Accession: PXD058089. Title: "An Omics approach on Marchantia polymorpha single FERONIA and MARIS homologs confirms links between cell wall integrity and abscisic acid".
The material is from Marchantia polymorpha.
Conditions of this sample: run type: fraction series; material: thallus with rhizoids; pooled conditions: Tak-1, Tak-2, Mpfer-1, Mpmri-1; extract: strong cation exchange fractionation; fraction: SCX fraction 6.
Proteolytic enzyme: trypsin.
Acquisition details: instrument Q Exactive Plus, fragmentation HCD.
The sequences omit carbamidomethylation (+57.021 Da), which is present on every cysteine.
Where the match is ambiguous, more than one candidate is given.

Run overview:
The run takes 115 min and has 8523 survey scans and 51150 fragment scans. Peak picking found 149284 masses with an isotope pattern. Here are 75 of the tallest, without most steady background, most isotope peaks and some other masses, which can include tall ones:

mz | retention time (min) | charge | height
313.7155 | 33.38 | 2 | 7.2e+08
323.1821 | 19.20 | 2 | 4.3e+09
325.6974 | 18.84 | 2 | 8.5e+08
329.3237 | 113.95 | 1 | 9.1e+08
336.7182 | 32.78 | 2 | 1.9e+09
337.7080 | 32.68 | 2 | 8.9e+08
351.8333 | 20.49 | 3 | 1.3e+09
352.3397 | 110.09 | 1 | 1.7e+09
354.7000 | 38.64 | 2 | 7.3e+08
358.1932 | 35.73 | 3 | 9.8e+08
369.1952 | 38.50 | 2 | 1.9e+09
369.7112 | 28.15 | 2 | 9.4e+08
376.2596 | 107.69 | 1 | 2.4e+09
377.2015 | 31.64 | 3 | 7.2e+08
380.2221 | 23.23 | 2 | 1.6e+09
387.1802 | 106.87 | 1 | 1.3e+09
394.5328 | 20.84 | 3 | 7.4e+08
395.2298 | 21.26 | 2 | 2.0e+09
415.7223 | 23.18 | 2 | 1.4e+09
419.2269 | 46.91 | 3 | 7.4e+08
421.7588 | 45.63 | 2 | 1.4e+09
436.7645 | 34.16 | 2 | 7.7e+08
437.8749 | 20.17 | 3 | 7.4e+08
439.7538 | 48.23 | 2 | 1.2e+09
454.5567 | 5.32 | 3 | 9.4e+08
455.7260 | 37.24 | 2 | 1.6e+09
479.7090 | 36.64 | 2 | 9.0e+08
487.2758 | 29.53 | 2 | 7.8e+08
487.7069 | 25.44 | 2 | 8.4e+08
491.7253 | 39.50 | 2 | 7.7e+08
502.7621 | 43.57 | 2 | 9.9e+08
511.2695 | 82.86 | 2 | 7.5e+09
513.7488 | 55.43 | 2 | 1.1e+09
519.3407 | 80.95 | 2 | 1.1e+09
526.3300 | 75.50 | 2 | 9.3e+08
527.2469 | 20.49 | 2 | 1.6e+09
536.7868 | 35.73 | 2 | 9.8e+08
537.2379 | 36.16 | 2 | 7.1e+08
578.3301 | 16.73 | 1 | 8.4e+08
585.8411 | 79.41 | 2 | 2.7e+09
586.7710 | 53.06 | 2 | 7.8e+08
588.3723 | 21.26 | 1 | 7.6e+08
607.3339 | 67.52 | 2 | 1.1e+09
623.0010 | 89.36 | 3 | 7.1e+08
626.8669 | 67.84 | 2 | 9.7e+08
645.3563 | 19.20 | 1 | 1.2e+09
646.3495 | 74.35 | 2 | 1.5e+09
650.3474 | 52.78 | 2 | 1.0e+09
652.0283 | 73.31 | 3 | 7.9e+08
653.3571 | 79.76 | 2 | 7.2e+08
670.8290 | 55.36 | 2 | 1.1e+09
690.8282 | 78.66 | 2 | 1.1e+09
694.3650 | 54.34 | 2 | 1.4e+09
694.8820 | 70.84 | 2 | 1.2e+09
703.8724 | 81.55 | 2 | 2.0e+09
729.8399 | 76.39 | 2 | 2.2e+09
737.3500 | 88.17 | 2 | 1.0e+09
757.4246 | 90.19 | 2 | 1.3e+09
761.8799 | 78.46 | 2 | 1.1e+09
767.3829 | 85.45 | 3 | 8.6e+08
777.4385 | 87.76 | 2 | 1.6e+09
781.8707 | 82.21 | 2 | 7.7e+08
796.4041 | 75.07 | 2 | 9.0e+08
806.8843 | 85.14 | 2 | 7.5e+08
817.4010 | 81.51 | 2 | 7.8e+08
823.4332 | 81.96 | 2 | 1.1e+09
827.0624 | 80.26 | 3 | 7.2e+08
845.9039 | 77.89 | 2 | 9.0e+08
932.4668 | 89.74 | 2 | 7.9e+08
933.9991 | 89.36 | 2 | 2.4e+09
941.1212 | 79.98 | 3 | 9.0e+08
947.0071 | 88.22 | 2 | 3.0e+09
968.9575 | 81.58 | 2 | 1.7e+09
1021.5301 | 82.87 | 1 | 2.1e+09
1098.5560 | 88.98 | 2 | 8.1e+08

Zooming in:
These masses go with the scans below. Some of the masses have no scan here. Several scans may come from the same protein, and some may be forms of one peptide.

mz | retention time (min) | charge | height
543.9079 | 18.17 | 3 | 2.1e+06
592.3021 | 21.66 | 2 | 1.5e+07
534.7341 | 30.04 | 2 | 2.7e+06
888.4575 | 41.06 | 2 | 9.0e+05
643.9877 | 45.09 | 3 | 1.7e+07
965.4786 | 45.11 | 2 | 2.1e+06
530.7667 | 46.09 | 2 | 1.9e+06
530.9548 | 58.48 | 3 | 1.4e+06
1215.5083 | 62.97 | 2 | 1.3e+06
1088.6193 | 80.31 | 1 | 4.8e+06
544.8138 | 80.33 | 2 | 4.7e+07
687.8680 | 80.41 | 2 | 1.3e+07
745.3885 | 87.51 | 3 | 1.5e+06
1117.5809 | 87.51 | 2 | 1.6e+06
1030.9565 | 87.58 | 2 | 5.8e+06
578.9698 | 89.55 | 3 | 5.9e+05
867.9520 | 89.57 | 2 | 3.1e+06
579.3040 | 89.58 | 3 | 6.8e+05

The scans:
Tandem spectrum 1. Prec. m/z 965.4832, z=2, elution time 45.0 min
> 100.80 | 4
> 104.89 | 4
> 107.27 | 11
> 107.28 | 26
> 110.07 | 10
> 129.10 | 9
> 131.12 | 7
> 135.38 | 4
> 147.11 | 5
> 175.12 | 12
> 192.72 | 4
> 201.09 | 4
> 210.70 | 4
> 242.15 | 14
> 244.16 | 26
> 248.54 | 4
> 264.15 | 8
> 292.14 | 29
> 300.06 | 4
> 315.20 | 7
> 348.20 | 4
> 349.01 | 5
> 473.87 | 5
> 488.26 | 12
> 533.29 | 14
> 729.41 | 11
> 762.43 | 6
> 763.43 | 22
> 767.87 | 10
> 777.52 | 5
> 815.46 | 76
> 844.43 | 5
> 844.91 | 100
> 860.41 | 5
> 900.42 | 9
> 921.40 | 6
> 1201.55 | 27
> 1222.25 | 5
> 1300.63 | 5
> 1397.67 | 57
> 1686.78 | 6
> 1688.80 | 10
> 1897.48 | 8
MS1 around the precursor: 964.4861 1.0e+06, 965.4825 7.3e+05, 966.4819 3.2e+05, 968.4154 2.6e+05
Peptide: LQPGHPVPNECVTGEAPK - 0.90
Explained peaks:
mz,ion
147.11,y1
244.16,y2
315.20,y3
1201.55,y11
1300.63,y12
1397.67,y13
767.87,y14++
1688.80,y16
844.91,y16++
242.15,b2
533.29,b5
729.41,b7
1686.78,b16
129.10,y1-H2O
900.42,y17-NH3++
201.09,EA internal
292.14,PGH internal
488.26,PGHPV internal
110.07,H immonium

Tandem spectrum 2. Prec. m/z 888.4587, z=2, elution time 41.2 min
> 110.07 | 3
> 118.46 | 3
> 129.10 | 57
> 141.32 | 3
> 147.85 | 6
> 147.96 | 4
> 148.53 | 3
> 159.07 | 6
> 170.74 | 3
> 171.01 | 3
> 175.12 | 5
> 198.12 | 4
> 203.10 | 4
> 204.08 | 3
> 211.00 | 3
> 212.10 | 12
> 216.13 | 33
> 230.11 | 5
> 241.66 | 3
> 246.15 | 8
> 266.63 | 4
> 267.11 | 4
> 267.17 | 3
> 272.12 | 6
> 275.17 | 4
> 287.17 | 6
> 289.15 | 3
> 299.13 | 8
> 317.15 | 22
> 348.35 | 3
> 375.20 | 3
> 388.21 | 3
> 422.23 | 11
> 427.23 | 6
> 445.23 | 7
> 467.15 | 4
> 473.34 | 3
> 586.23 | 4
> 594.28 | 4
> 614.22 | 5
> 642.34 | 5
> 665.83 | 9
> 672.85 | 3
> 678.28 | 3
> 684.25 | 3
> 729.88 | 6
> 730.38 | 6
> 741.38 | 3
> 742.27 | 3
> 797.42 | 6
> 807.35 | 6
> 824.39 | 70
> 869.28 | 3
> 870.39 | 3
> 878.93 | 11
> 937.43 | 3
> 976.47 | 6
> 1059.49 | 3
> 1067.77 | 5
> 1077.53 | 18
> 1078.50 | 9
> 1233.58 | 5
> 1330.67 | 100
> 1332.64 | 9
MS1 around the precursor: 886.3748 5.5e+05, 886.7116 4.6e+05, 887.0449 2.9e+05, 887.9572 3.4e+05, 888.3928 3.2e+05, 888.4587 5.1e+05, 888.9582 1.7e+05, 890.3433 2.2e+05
Peptide: GTASKPGVTGYNPAVEAR as its M+1 isotope - 0.99
Explained peaks:
mz,ion
175.12,y1
246.15,y2
375.20,y3
642.34,y6
976.47,y9
1077.53,y10
1233.58,y12
1330.67,y13
665.83,y13++
729.88,y14++
159.07,b2
230.11,b3
317.15,b4
445.23,b5
1059.49,y10-H2O
212.10,b3-H2O
299.13,b4-H2O
427.23,b5-H2O
878.93,p-H2O++
287.17,ASK internal
388.21,TASK internal
730.38,y14++ isotope

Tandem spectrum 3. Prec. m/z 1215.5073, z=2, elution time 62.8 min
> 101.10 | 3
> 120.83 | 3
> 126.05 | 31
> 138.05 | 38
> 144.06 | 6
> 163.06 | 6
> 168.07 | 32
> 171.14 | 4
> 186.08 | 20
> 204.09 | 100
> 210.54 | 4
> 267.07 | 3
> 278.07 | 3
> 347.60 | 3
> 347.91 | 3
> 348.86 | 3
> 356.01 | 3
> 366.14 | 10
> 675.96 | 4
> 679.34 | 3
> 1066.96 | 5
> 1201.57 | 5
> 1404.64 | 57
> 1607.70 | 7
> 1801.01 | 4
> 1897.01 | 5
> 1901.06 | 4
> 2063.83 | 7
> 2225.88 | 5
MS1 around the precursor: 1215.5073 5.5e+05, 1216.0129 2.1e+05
Peptide: no reliable match

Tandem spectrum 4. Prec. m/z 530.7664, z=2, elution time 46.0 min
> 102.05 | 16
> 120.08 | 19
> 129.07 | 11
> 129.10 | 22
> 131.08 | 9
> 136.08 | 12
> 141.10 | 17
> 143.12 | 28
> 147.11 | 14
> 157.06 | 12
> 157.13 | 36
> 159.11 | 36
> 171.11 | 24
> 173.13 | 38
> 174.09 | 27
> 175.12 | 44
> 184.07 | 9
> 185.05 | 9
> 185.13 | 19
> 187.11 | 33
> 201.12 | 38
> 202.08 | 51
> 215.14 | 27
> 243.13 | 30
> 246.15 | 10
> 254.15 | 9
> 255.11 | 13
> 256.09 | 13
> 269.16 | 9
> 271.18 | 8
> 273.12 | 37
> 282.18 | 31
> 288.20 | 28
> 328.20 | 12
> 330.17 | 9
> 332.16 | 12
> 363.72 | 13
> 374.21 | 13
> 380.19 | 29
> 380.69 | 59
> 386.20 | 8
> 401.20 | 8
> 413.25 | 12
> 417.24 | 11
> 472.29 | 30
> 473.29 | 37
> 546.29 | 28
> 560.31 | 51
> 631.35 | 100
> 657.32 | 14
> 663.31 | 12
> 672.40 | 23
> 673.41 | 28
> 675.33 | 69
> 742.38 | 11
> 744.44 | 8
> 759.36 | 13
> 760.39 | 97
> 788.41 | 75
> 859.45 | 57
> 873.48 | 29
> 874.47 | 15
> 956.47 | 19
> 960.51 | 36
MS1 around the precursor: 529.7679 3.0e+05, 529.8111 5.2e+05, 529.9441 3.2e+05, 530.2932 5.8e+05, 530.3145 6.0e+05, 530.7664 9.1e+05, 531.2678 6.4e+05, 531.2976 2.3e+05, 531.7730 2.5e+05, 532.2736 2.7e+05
Peptide: NSALEEELR - 0.99
Explained peaks:
mz,ion
175.12,y1
288.20,y2
417.24,y3
546.29,y4
675.33,y5
788.41,y6
859.45,y7
202.08,b2
273.12,b3
386.20,b4
271.18,y2-NH3
657.32,y5-H2O
184.07,b2-H2O
185.05,b2-NH3
255.11,b3-H2O
256.09,b3-NH3
174.09,a2
401.20,SALE internal
102.05,E immonium

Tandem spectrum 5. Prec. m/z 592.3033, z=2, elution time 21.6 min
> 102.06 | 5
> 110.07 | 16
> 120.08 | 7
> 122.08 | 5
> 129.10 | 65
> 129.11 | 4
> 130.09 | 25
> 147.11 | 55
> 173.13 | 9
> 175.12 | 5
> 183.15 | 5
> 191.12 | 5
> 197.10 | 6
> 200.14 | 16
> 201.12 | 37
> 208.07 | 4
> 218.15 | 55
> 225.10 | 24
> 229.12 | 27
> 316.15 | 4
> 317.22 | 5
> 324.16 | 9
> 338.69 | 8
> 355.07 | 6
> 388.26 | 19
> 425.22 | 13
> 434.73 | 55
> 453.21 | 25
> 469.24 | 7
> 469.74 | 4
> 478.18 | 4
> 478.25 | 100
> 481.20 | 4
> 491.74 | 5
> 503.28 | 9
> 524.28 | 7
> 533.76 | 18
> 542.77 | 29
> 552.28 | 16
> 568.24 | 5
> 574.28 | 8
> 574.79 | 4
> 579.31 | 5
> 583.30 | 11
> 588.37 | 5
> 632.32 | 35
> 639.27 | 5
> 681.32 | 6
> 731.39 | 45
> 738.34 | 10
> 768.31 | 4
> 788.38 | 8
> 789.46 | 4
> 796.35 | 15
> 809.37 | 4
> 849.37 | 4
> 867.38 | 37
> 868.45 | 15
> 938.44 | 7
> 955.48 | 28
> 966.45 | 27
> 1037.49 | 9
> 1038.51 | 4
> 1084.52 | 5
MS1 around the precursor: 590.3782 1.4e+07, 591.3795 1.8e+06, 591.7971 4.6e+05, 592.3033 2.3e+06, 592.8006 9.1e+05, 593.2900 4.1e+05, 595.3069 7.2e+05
Peptide: VESHVEDAVAK - 0.99
Explained peaks:
mz,ion
147.11,y1
218.15,y2
317.22,y3
388.26,y4
503.28,y5
632.32,y6
731.39,y7
868.45,y8
434.73,y8++
955.48,y9
478.25,y9++
1084.52,y10
542.77,y10++
229.12,b2
316.15,b3
453.21,b4
552.28,b5
681.32,b6
796.35,b7
867.38,b8
966.45,b9
1037.49,b10
129.10,y1-H2O
130.09,y1-NH3
200.14,y2-H2O
469.24,y9-H2O++
533.76,y10-H2O++
849.37,b8-H2O
201.12,a2
425.22,a4
524.28,a5
583.30,p-H2O++
197.10,SH-CO internal
225.10,SH internal
324.16,SHV internal
481.20,HVED internal
102.06,E immonium
110.07,H immonium

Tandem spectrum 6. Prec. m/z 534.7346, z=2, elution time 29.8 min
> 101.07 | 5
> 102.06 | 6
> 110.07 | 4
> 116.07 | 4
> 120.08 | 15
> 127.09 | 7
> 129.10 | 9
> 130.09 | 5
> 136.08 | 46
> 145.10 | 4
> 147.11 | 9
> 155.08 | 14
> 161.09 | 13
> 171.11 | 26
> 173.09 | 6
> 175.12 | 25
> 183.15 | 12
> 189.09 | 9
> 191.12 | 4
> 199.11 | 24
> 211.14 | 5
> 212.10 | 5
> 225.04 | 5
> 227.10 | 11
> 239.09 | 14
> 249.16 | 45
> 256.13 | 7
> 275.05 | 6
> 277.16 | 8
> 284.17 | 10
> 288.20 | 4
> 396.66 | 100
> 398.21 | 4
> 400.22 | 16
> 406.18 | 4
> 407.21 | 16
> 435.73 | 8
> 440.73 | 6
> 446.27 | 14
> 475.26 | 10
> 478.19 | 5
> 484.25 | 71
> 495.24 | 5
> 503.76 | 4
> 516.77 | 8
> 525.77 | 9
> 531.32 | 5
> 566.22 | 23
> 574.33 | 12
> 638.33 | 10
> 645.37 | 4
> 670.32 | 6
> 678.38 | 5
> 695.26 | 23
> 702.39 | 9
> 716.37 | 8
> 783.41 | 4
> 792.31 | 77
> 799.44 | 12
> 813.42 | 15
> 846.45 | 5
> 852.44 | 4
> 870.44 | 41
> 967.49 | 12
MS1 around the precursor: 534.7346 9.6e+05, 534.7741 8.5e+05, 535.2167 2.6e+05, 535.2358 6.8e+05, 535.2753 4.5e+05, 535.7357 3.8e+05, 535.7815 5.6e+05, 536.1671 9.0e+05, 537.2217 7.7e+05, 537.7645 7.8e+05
Peptide: LYPECCAR - 0.99
Explained peaks:
mz,ion
175.12,y1
406.18,y3
566.22,y4
695.26,y5
792.31,y6
396.66,y6++
478.19,y7++
277.16,b2
249.16,a2
102.06,E immonium
136.08,Y immonium

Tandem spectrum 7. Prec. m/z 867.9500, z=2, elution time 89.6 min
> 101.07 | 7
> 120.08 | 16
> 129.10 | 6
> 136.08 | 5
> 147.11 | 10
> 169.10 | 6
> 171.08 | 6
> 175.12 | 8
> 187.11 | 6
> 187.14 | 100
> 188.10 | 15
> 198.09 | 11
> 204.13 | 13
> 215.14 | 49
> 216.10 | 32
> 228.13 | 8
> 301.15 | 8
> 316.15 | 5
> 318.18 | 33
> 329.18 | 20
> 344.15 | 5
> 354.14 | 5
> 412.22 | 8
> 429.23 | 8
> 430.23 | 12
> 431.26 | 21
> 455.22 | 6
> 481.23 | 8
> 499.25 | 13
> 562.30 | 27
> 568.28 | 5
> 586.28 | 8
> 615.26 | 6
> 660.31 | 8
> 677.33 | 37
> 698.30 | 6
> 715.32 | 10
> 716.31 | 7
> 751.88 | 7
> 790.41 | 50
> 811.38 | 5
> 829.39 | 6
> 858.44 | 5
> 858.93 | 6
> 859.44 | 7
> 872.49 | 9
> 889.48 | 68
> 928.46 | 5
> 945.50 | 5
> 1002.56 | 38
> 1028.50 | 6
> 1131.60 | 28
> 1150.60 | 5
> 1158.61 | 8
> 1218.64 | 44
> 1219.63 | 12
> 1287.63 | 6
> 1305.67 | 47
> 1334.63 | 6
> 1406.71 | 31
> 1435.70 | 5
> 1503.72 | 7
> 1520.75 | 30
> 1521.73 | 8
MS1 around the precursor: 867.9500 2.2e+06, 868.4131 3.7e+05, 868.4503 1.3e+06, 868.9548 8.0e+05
Peptide: TLNTSSEIVLDMLNGK - 0.99
Explained peaks:
mz,ion
147.11,y1
204.13,y2
318.18,y3
431.26,y4
562.30,y5
677.33,y6
790.41,y7
889.48,y8
1002.56,y9
1131.60,y10
1218.64,y11
1305.67,y12
1406.71,y13
1520.75,y14
215.14,b2
329.18,b3
430.23,b4
129.10,y1-H2O
187.11,y2-NH3
301.15,y3-NH3
660.31,y6-NH3
1503.72,y14-NH3
751.88,y14-H2O++
412.22,b4-H2O
499.25,b5-H2O
586.28,b6-H2O
715.32,b7-H2O
716.31,b7-NH3
829.39,b8-NH3
928.46,b9-NH3
1287.63,b12-NH3
187.14,a2
858.93,p-H2O++
859.44,p-NH3++
188.10,NT-CO internal
198.09,NT-H2O internal
216.10,NT internal
228.13,LN internal
429.23,SEIV internal

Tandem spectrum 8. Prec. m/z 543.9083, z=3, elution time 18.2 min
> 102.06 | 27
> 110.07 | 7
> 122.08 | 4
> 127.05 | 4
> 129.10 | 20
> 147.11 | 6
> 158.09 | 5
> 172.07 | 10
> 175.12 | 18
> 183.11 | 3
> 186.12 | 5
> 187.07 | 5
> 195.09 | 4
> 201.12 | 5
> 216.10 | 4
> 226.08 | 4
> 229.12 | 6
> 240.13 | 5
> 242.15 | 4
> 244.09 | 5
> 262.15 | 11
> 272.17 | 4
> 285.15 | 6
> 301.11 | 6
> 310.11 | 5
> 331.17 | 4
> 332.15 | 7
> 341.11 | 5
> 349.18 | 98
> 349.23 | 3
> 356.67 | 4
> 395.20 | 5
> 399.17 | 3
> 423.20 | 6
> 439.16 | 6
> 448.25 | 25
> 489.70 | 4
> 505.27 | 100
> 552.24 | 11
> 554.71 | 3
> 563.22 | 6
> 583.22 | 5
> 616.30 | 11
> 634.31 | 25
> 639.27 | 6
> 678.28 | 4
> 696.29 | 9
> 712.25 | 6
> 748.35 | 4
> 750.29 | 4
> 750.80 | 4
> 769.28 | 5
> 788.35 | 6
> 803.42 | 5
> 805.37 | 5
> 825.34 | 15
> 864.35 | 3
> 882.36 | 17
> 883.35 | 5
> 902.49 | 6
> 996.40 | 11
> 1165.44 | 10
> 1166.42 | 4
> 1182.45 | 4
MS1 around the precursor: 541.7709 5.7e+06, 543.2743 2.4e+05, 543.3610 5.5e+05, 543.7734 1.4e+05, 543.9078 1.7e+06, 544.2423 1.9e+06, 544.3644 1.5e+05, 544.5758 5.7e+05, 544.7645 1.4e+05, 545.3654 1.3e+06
Peptide: LDGHESGEGNEGVSSR - 0.99
Explained peaks:
mz,ion
175.12,y1
262.15,y2
349.18,y3
448.25,y4
505.27,y5
634.31,y6
748.35,y7
805.37,y8
229.12,b2
423.20,b4
552.24,b5
639.27,b6
696.29,b7
825.34,b8
882.36,b9
996.40,b10
563.22,b11++
158.09,y1-NH3
331.17,y3-H2O
332.15,y3-NH3
616.30,y6-H2O
788.35,y8-NH3
750.29,y15-NH3++
678.28,b7-H2O
864.35,b9-H2O
489.70,b10-H2O++
554.71,b11-NH3++
1165.44,b12-NH3
583.22,b12-NH3++
201.12,a2
395.20,a4
172.07,GN internal
187.07,GE internal
195.09,GH internal
216.10,NE-CO internal
226.08,NE-H2O internal
244.09,NE internal
301.11,EGN internal
310.11,DGH internal
439.16,DGHE internal
102.06,E immonium
110.07,H immonium
750.80,y15-NH3++ isotope

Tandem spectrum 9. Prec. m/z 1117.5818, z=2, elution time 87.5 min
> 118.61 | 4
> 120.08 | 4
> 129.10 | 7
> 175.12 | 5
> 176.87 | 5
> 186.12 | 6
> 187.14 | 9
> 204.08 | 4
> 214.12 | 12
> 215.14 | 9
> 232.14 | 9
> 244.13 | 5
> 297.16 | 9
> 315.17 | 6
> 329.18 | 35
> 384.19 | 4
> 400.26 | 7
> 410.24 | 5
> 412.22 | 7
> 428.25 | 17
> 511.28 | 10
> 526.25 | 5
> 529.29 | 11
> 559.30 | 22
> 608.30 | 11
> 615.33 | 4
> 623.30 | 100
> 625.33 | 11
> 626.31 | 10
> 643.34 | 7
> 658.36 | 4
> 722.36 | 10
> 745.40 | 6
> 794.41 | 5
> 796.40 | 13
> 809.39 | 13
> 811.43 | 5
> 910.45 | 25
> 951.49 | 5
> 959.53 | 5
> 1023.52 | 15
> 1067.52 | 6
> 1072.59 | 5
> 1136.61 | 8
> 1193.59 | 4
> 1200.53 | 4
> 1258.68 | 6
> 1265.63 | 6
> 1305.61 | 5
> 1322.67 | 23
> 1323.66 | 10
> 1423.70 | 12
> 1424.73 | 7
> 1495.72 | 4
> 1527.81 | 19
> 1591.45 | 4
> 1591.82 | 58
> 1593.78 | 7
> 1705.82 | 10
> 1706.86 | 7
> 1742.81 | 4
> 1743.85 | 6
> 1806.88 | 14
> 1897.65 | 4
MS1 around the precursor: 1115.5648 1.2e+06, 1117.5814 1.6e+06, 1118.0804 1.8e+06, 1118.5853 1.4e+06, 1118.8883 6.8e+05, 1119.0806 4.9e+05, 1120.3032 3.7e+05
Peptide: TLNVTNPATGELLTSVPFM(ox)GR - 0.99
Explained peaks:
mz,ion
175.12,y1
232.14,y2
526.25,y4
623.30,y5
722.36,y6
809.39,y7
910.45,y8
1023.52,y9
1136.61,y10
1322.67,y12
1423.70,y13
1591.82,y15
796.40,y15++
1806.88,y17
215.14,b2
329.18,b3
428.25,b4
529.29,b5
643.34,b6
811.43,b8
559.30,y5-CH4SO
658.36,y6-CH4SO
745.40,y7-CH4SO
959.53,y9-CH4SO
1258.68,y12-CH4SO
1527.81,y15-CH4SO
410.24,b4-H2O
511.28,b5-H2O
625.33,b6-H2O
626.31,b6-NH3
794.41,b8-NH3
951.49,b10-H2O
187.14,a2
400.26,a4
186.12,NV-CO internal
214.12,NV internal
297.16,NVT-H2O internal
315.17,NVT internal
384.19,TNPA internal
412.22,VTNP internal
120.08,F immonium

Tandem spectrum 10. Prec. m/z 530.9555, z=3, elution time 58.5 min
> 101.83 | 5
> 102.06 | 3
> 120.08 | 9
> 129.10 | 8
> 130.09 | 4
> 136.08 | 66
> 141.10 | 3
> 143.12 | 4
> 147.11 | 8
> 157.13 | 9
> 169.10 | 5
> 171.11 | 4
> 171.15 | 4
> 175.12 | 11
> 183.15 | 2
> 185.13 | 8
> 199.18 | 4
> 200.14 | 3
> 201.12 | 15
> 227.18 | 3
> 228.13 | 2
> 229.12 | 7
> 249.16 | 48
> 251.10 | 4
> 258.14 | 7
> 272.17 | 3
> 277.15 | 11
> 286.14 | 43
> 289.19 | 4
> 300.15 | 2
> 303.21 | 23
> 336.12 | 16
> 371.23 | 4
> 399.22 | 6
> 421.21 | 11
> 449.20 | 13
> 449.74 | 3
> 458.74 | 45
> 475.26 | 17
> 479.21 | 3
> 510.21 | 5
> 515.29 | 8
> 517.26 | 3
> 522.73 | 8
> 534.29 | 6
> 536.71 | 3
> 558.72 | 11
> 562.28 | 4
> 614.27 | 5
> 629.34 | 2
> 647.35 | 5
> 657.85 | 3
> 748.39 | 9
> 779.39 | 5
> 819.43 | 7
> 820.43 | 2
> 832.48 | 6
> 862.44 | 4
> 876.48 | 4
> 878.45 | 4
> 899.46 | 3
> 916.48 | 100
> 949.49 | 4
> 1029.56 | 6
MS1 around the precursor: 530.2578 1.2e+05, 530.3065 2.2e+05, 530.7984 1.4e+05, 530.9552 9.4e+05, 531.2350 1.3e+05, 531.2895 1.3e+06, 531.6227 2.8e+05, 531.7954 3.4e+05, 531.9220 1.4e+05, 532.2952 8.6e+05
Peptide: IYGDIIPATTQDKR - 0.99
Explained peaks:
mz,ion
175.12,y1
303.21,y2
647.35,y5
748.39,y6
819.43,y7
916.48,y8
458.74,y8++
1029.56,y9
515.29,y9++
629.34,y11++
657.85,y12++
277.15,b2
449.20,b4
562.28,b5
899.46,y8-NH3
449.74,y8-H2O++
249.16,a2
421.21,a4
534.29,a5
141.10,PA-CO internal
169.10,PA internal
199.18,II-CO internal
201.12,DI-CO internal
227.18,II internal
229.12,DI internal
286.14,GDI internal
336.12,YGD internal
399.22,GDII internal
614.27,PATTQD internal
136.08,Y immonium

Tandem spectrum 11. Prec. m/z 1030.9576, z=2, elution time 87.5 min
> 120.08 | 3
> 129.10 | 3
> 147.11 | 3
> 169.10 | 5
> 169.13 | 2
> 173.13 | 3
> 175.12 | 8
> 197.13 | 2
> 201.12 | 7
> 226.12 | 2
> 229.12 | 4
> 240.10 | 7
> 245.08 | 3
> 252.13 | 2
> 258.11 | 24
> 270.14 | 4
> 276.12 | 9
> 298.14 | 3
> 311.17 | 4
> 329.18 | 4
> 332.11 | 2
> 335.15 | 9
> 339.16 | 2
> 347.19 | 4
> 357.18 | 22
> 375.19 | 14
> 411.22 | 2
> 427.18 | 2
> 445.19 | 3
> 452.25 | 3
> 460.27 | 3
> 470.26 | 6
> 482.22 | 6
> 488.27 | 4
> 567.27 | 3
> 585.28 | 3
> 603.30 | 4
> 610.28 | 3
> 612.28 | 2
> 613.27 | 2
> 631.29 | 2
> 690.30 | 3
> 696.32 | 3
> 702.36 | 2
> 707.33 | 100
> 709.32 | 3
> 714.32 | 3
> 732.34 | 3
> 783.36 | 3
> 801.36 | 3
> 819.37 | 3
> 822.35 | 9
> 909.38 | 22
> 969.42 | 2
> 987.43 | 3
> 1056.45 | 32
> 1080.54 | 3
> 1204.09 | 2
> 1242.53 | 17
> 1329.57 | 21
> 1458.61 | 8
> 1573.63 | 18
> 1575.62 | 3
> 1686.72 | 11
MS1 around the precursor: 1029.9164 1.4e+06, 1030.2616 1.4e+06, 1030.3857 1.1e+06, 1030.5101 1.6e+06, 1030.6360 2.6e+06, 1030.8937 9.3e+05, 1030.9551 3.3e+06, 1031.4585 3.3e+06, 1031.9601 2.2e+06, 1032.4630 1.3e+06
Peptide: SSTVLDESWFSDPQFCR - 0.99
Explained peaks:
mz,ion
175.12,y1
335.15,y2
482.22,y3
610.28,y4
707.33,y5
822.35,y6
909.38,y7
1056.45,y8
1242.53,y9
1329.57,y10
1458.61,y11
1573.63,y12
1686.72,y13
987.43,y16++
276.12,b3
375.19,b4
488.27,b5
603.30,b6
732.34,b7
819.37,b8
690.30,y5-NH3
258.11,b3-H2O
357.18,b4-H2O
470.26,b5-H2O
585.28,b6-H2O
714.32,b7-H2O
801.36,b8-H2O
347.19,a4
460.27,a5
173.13,TV-CO internal
201.12,TV internal
226.12,PQ internal
229.12,LD internal
245.08,DE internal
332.11,DES internal
445.19,LDES internal
120.08,F immonium

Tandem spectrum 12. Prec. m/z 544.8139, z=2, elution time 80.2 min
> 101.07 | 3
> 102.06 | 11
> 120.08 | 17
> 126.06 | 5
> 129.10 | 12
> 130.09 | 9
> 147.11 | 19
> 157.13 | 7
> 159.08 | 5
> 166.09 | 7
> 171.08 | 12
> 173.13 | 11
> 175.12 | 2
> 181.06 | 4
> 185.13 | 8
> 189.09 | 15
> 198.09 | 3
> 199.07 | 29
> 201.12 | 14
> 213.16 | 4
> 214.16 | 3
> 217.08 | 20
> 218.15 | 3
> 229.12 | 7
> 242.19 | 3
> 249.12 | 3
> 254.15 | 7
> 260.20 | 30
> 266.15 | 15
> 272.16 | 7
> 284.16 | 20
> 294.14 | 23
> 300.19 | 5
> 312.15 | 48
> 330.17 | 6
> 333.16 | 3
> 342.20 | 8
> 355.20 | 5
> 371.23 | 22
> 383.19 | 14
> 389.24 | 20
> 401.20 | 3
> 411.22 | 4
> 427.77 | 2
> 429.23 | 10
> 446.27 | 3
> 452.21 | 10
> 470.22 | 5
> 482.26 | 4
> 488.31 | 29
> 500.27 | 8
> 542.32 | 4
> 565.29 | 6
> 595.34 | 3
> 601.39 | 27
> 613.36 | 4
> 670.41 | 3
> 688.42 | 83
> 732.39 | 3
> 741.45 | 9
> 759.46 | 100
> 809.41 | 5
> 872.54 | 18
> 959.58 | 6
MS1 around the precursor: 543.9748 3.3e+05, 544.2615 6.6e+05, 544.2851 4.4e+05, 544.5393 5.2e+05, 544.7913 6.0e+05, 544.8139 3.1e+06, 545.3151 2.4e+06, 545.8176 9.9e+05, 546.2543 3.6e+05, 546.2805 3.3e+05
Peptide: ESIASLVELK - 0.99
Explained peaks:
mz,ion
147.11,y1
260.20,y2
389.24,y3
488.31,y4
601.39,y5
688.42,y6
759.46,y7
872.54,y8
959.58,y9
217.08,b2
330.17,b3
401.20,b4
129.10,y1-H2O
130.09,y1-NH3
242.19,y2-H2O
371.23,y3-H2O
670.41,y6-H2O
741.45,y7-H2O
427.77,y8-H2O++
199.07,b2-H2O
312.15,b3-H2O
383.19,b4-H2O
470.22,b5-H2O
102.06,a1
189.09,a2
157.13,IA-CO internal
159.08,AS internal
173.13,SI-CO internal
185.13,IA internal
201.12,SI internal
213.16,LV internal
229.12,VE internal
254.15,SIA-H2O internal
272.16,SIA internal
300.19,SLV internal
342.20,LVE internal
429.23,SLVE internal

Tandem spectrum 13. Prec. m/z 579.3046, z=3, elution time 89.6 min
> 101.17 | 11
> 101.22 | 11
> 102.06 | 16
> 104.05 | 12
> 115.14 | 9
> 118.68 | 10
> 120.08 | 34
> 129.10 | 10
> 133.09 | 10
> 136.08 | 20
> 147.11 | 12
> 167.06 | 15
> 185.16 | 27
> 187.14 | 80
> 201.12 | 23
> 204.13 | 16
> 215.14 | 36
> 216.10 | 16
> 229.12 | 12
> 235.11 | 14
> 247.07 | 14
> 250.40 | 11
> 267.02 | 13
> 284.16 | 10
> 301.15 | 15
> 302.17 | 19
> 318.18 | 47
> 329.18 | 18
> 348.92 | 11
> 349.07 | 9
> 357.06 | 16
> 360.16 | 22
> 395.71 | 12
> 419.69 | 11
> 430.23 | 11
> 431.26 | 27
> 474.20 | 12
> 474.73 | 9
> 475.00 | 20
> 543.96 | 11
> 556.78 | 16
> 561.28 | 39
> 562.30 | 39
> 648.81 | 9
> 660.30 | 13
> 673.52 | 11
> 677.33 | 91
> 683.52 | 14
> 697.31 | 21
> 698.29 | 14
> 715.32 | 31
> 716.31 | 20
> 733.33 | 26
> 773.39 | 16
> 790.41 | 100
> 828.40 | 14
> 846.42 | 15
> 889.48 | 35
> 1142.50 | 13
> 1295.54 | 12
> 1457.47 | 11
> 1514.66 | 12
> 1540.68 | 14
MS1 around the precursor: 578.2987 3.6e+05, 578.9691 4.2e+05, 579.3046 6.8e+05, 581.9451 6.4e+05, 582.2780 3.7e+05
Peptide: TLNTSSEIVLDMLNGK as its M+1 isotope - 0.99
Explained peaks:
mz,ion
147.11,y1
204.13,y2
318.18,y3
431.26,y4
562.30,y5
677.33,y6
790.41,y7
395.71,y7++
889.48,y8
215.14,b2
329.18,b3
430.23,b4
733.33,b7
846.42,b8
129.10,y1-H2O
301.15,y3-NH3
660.30,y6-NH3
773.39,y7-NH3
715.32,b7-H2O
716.31,b7-NH3
828.40,b8-H2O
187.14,a2
201.12,LD-CO internal
216.10,NT internal
229.12,LD internal
247.07,DM internal
360.16,LDM internal
474.20,DMLN internal
102.06,E immonium
104.05,M immonium

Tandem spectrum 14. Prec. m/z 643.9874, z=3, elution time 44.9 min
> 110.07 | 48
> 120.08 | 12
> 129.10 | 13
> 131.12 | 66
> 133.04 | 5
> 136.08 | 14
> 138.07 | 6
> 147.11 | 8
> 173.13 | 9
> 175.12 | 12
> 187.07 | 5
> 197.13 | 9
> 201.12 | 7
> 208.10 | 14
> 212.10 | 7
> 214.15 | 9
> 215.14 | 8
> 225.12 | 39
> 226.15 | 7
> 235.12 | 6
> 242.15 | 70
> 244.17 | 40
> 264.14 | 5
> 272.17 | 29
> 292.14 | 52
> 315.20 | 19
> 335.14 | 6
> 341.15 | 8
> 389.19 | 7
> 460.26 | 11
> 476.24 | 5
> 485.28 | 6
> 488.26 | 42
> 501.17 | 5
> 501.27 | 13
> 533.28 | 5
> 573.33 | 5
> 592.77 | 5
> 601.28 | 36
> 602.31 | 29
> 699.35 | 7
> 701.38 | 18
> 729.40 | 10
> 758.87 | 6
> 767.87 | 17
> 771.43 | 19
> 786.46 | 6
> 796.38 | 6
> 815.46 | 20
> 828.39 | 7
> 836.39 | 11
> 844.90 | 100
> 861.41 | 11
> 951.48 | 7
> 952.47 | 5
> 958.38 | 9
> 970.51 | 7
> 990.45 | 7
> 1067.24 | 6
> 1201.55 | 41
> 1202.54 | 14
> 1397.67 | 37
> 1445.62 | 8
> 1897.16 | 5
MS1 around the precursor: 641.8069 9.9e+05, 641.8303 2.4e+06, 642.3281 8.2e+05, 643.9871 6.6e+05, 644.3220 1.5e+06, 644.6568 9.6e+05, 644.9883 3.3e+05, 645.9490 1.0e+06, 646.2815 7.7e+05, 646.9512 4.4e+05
Same neutral mass as scan 1, at another charge and at about the same time. Shared peaks include that scan's b7, y1, y2, y3, y11, y13, y14++ and y16++.
Peptide: LQPGHPVPNECVTGEAPK - 0.99
Explained peaks:
mz,ion
147.11,y1
244.17,y2
315.20,y3
501.27,y5
602.31,y6
701.38,y7
861.41,y8
990.45,y9
1201.55,y11
601.28,y11++
1397.67,y13
699.35,y13++
767.87,y14++
796.38,y15++
844.90,y16++
242.15,b2
533.28,b5
729.40,b7
129.10,y1-H2O
226.15,y2-H2O
592.77,y11-NH3++
758.87,y14-H2O++
836.39,y16-NH3++
225.12,b2-NH3
214.15,a2
173.13,VT-CO internal
187.07,GE internal
197.13,PV internal
201.12,VT internal
212.10,PN internal
235.12,HP internal
292.14,PGH internal
341.15,PNE internal
389.19,PGHP internal
488.26,PGHPV internal
501.17,PNEC internal
110.07,H immonium
133.04,C(cam) immonium

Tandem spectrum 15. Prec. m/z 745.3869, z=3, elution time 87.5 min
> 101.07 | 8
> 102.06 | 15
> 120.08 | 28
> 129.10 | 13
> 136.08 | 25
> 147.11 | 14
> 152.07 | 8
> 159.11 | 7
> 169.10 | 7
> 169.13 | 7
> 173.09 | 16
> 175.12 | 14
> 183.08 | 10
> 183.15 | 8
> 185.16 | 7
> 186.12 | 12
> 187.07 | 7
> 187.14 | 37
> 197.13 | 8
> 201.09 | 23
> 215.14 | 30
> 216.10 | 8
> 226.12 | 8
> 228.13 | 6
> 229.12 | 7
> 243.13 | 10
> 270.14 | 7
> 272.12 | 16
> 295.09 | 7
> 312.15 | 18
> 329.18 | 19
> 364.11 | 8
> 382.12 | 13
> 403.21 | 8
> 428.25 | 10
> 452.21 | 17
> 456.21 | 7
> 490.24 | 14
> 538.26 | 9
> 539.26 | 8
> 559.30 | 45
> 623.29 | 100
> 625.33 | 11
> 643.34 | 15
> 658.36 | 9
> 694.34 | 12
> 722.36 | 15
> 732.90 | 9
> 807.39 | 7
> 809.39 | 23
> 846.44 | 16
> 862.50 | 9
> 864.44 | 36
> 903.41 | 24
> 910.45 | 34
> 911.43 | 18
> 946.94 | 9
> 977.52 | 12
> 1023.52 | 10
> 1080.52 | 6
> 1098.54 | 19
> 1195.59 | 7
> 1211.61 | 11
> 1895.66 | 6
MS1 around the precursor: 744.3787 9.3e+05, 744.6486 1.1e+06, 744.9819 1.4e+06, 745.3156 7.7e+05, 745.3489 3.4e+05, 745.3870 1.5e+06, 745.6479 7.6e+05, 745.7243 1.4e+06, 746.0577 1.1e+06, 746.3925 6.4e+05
Same neutral mass as scan 9, in a different charge state and at about the same time. Shared peaks include that scan's b4, b6, y1, y5, y6, y7, y8 and y9.
Peptide: TLNVTNPATGELLTSVPFM(ox)GR - 0.99
Explained peaks:
mz,ion
175.12,y1
623.29,y5
312.15,y5++
722.36,y6
809.39,y7
910.45,y8
1023.52,y9
215.14,b2
329.18,b3
428.25,b4
643.34,b6
1098.54,b11
1211.61,b12
559.30,y5-CH4SO
658.36,y6-CH4SO
846.44,y8-CH4SO
197.13,b2-H2O
625.33,b6-H2O
1080.52,b11-H2O
187.14,a2
169.10,PA internal
173.09,AT internal
187.07,GE internal
216.10,TN internal
228.13,LN internal
243.13,EL internal
270.14,PAT internal
456.21,PATGE internal
102.06,E immonium
120.08,F immonium

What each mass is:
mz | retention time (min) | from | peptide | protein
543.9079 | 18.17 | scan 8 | LDGHESGEGNEGVSSR | Uncharacterized protein (A0A176W882)
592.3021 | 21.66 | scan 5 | VESHVEDAVAK | Succinate-semialdehyde dehydrogenase (A0AAF6BUK0)
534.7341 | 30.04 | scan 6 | LYPECCAR | YchJ-like middle NTF2-like domain-containing protein (A0A176VIF4)
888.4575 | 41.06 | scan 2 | GTASKPGVTGYNPAVEAR as its M+1 isotope | YchJ-like middle NTF2-like domain-containing protein (A0A176VIF4)
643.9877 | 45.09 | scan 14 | LQPGHPVPNECVTGEAPK | NAD-dependent epimerase/dehydratase domain-containing protein (A0A176VD60)
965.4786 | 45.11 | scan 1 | LQPGHPVPNECVTGEAPK | NAD-dependent epimerase/dehydratase domain-containing protein (A0A176VD60)
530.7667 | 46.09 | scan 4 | NSALEEELR | Uncharacterized protein (A0A176W882)
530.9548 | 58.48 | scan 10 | IYGDIIPATTQDKR | Succinate-semialdehyde dehydrogenase (A0AAF6BUK0)
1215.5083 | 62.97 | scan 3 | unassigned | -
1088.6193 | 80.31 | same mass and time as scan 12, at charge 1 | ESIASLVELK | NAD-dependent epimerase/dehydratase domain-containing protein (A0A176VD60)
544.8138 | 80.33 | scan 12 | ESIASLVELK | NAD-dependent epimerase/dehydratase domain-containing protein (A0A176VD60)
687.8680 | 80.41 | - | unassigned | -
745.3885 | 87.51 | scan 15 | TLNVTNPATGELLTSVPFM(ox)GR | Succinate-semialdehyde dehydrogenase (A0AAF6BUK0)
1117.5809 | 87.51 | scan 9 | TLNVTNPATGELLTSVPFM(ox)GR | Succinate-semialdehyde dehydrogenase (A0AAF6BUK0)
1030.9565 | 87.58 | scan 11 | SSTVLDESWFSDPQFCR | NAD-dependent epimerase/dehydratase domain-containing protein (A0A176VD60)
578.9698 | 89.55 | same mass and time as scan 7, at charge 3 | TLNTSSEIVLDMLNGK | NAD-dependent epimerase/dehydratase domain-containing protein (A0A176VD60)
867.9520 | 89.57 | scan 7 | TLNTSSEIVLDMLNGK | NAD-dependent epimerase/dehydratase domain-containing protein (A0A176VD60)
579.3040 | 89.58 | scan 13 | TLNTSSEIVLDMLNGK as its M+1 isotope | NAD-dependent epimerase/dehydratase domain-containing protein (A0A176VD60)

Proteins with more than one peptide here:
- Scans 1, 7, 11, 12, 13 and 14: 4 peptides of NAD-dependent epimerase/dehydratase domain-containing protein (AXG93_4846s1220, A0A176VD60). These scans cover residues 194-210, 256-271, 324-341 and 368-377 of its 546 residues.
- Scans 2 and 6: 2 peptides of YchJ-like middle NTF2-like domain-containing protein (AXG93_154s2140, A0A176VIF4). These scans cover residues 101-108 and 254-271 of its 284 residues.
- Scans 4 and 8: 2 peptides of Uncharacterized protein (AXG93_2789s1240, A0A176W882). These scans cover residues 419-434 and 494-502 of its 724 residues.
- Scans 5, 9, 10 and 15: 3 peptides of Succinate-semialdehyde dehydrogenase (Mp_6g21500, A0AAF6BUK0). These scans cover residues 69-89, 168-181 and 382-392 of its 528 residues.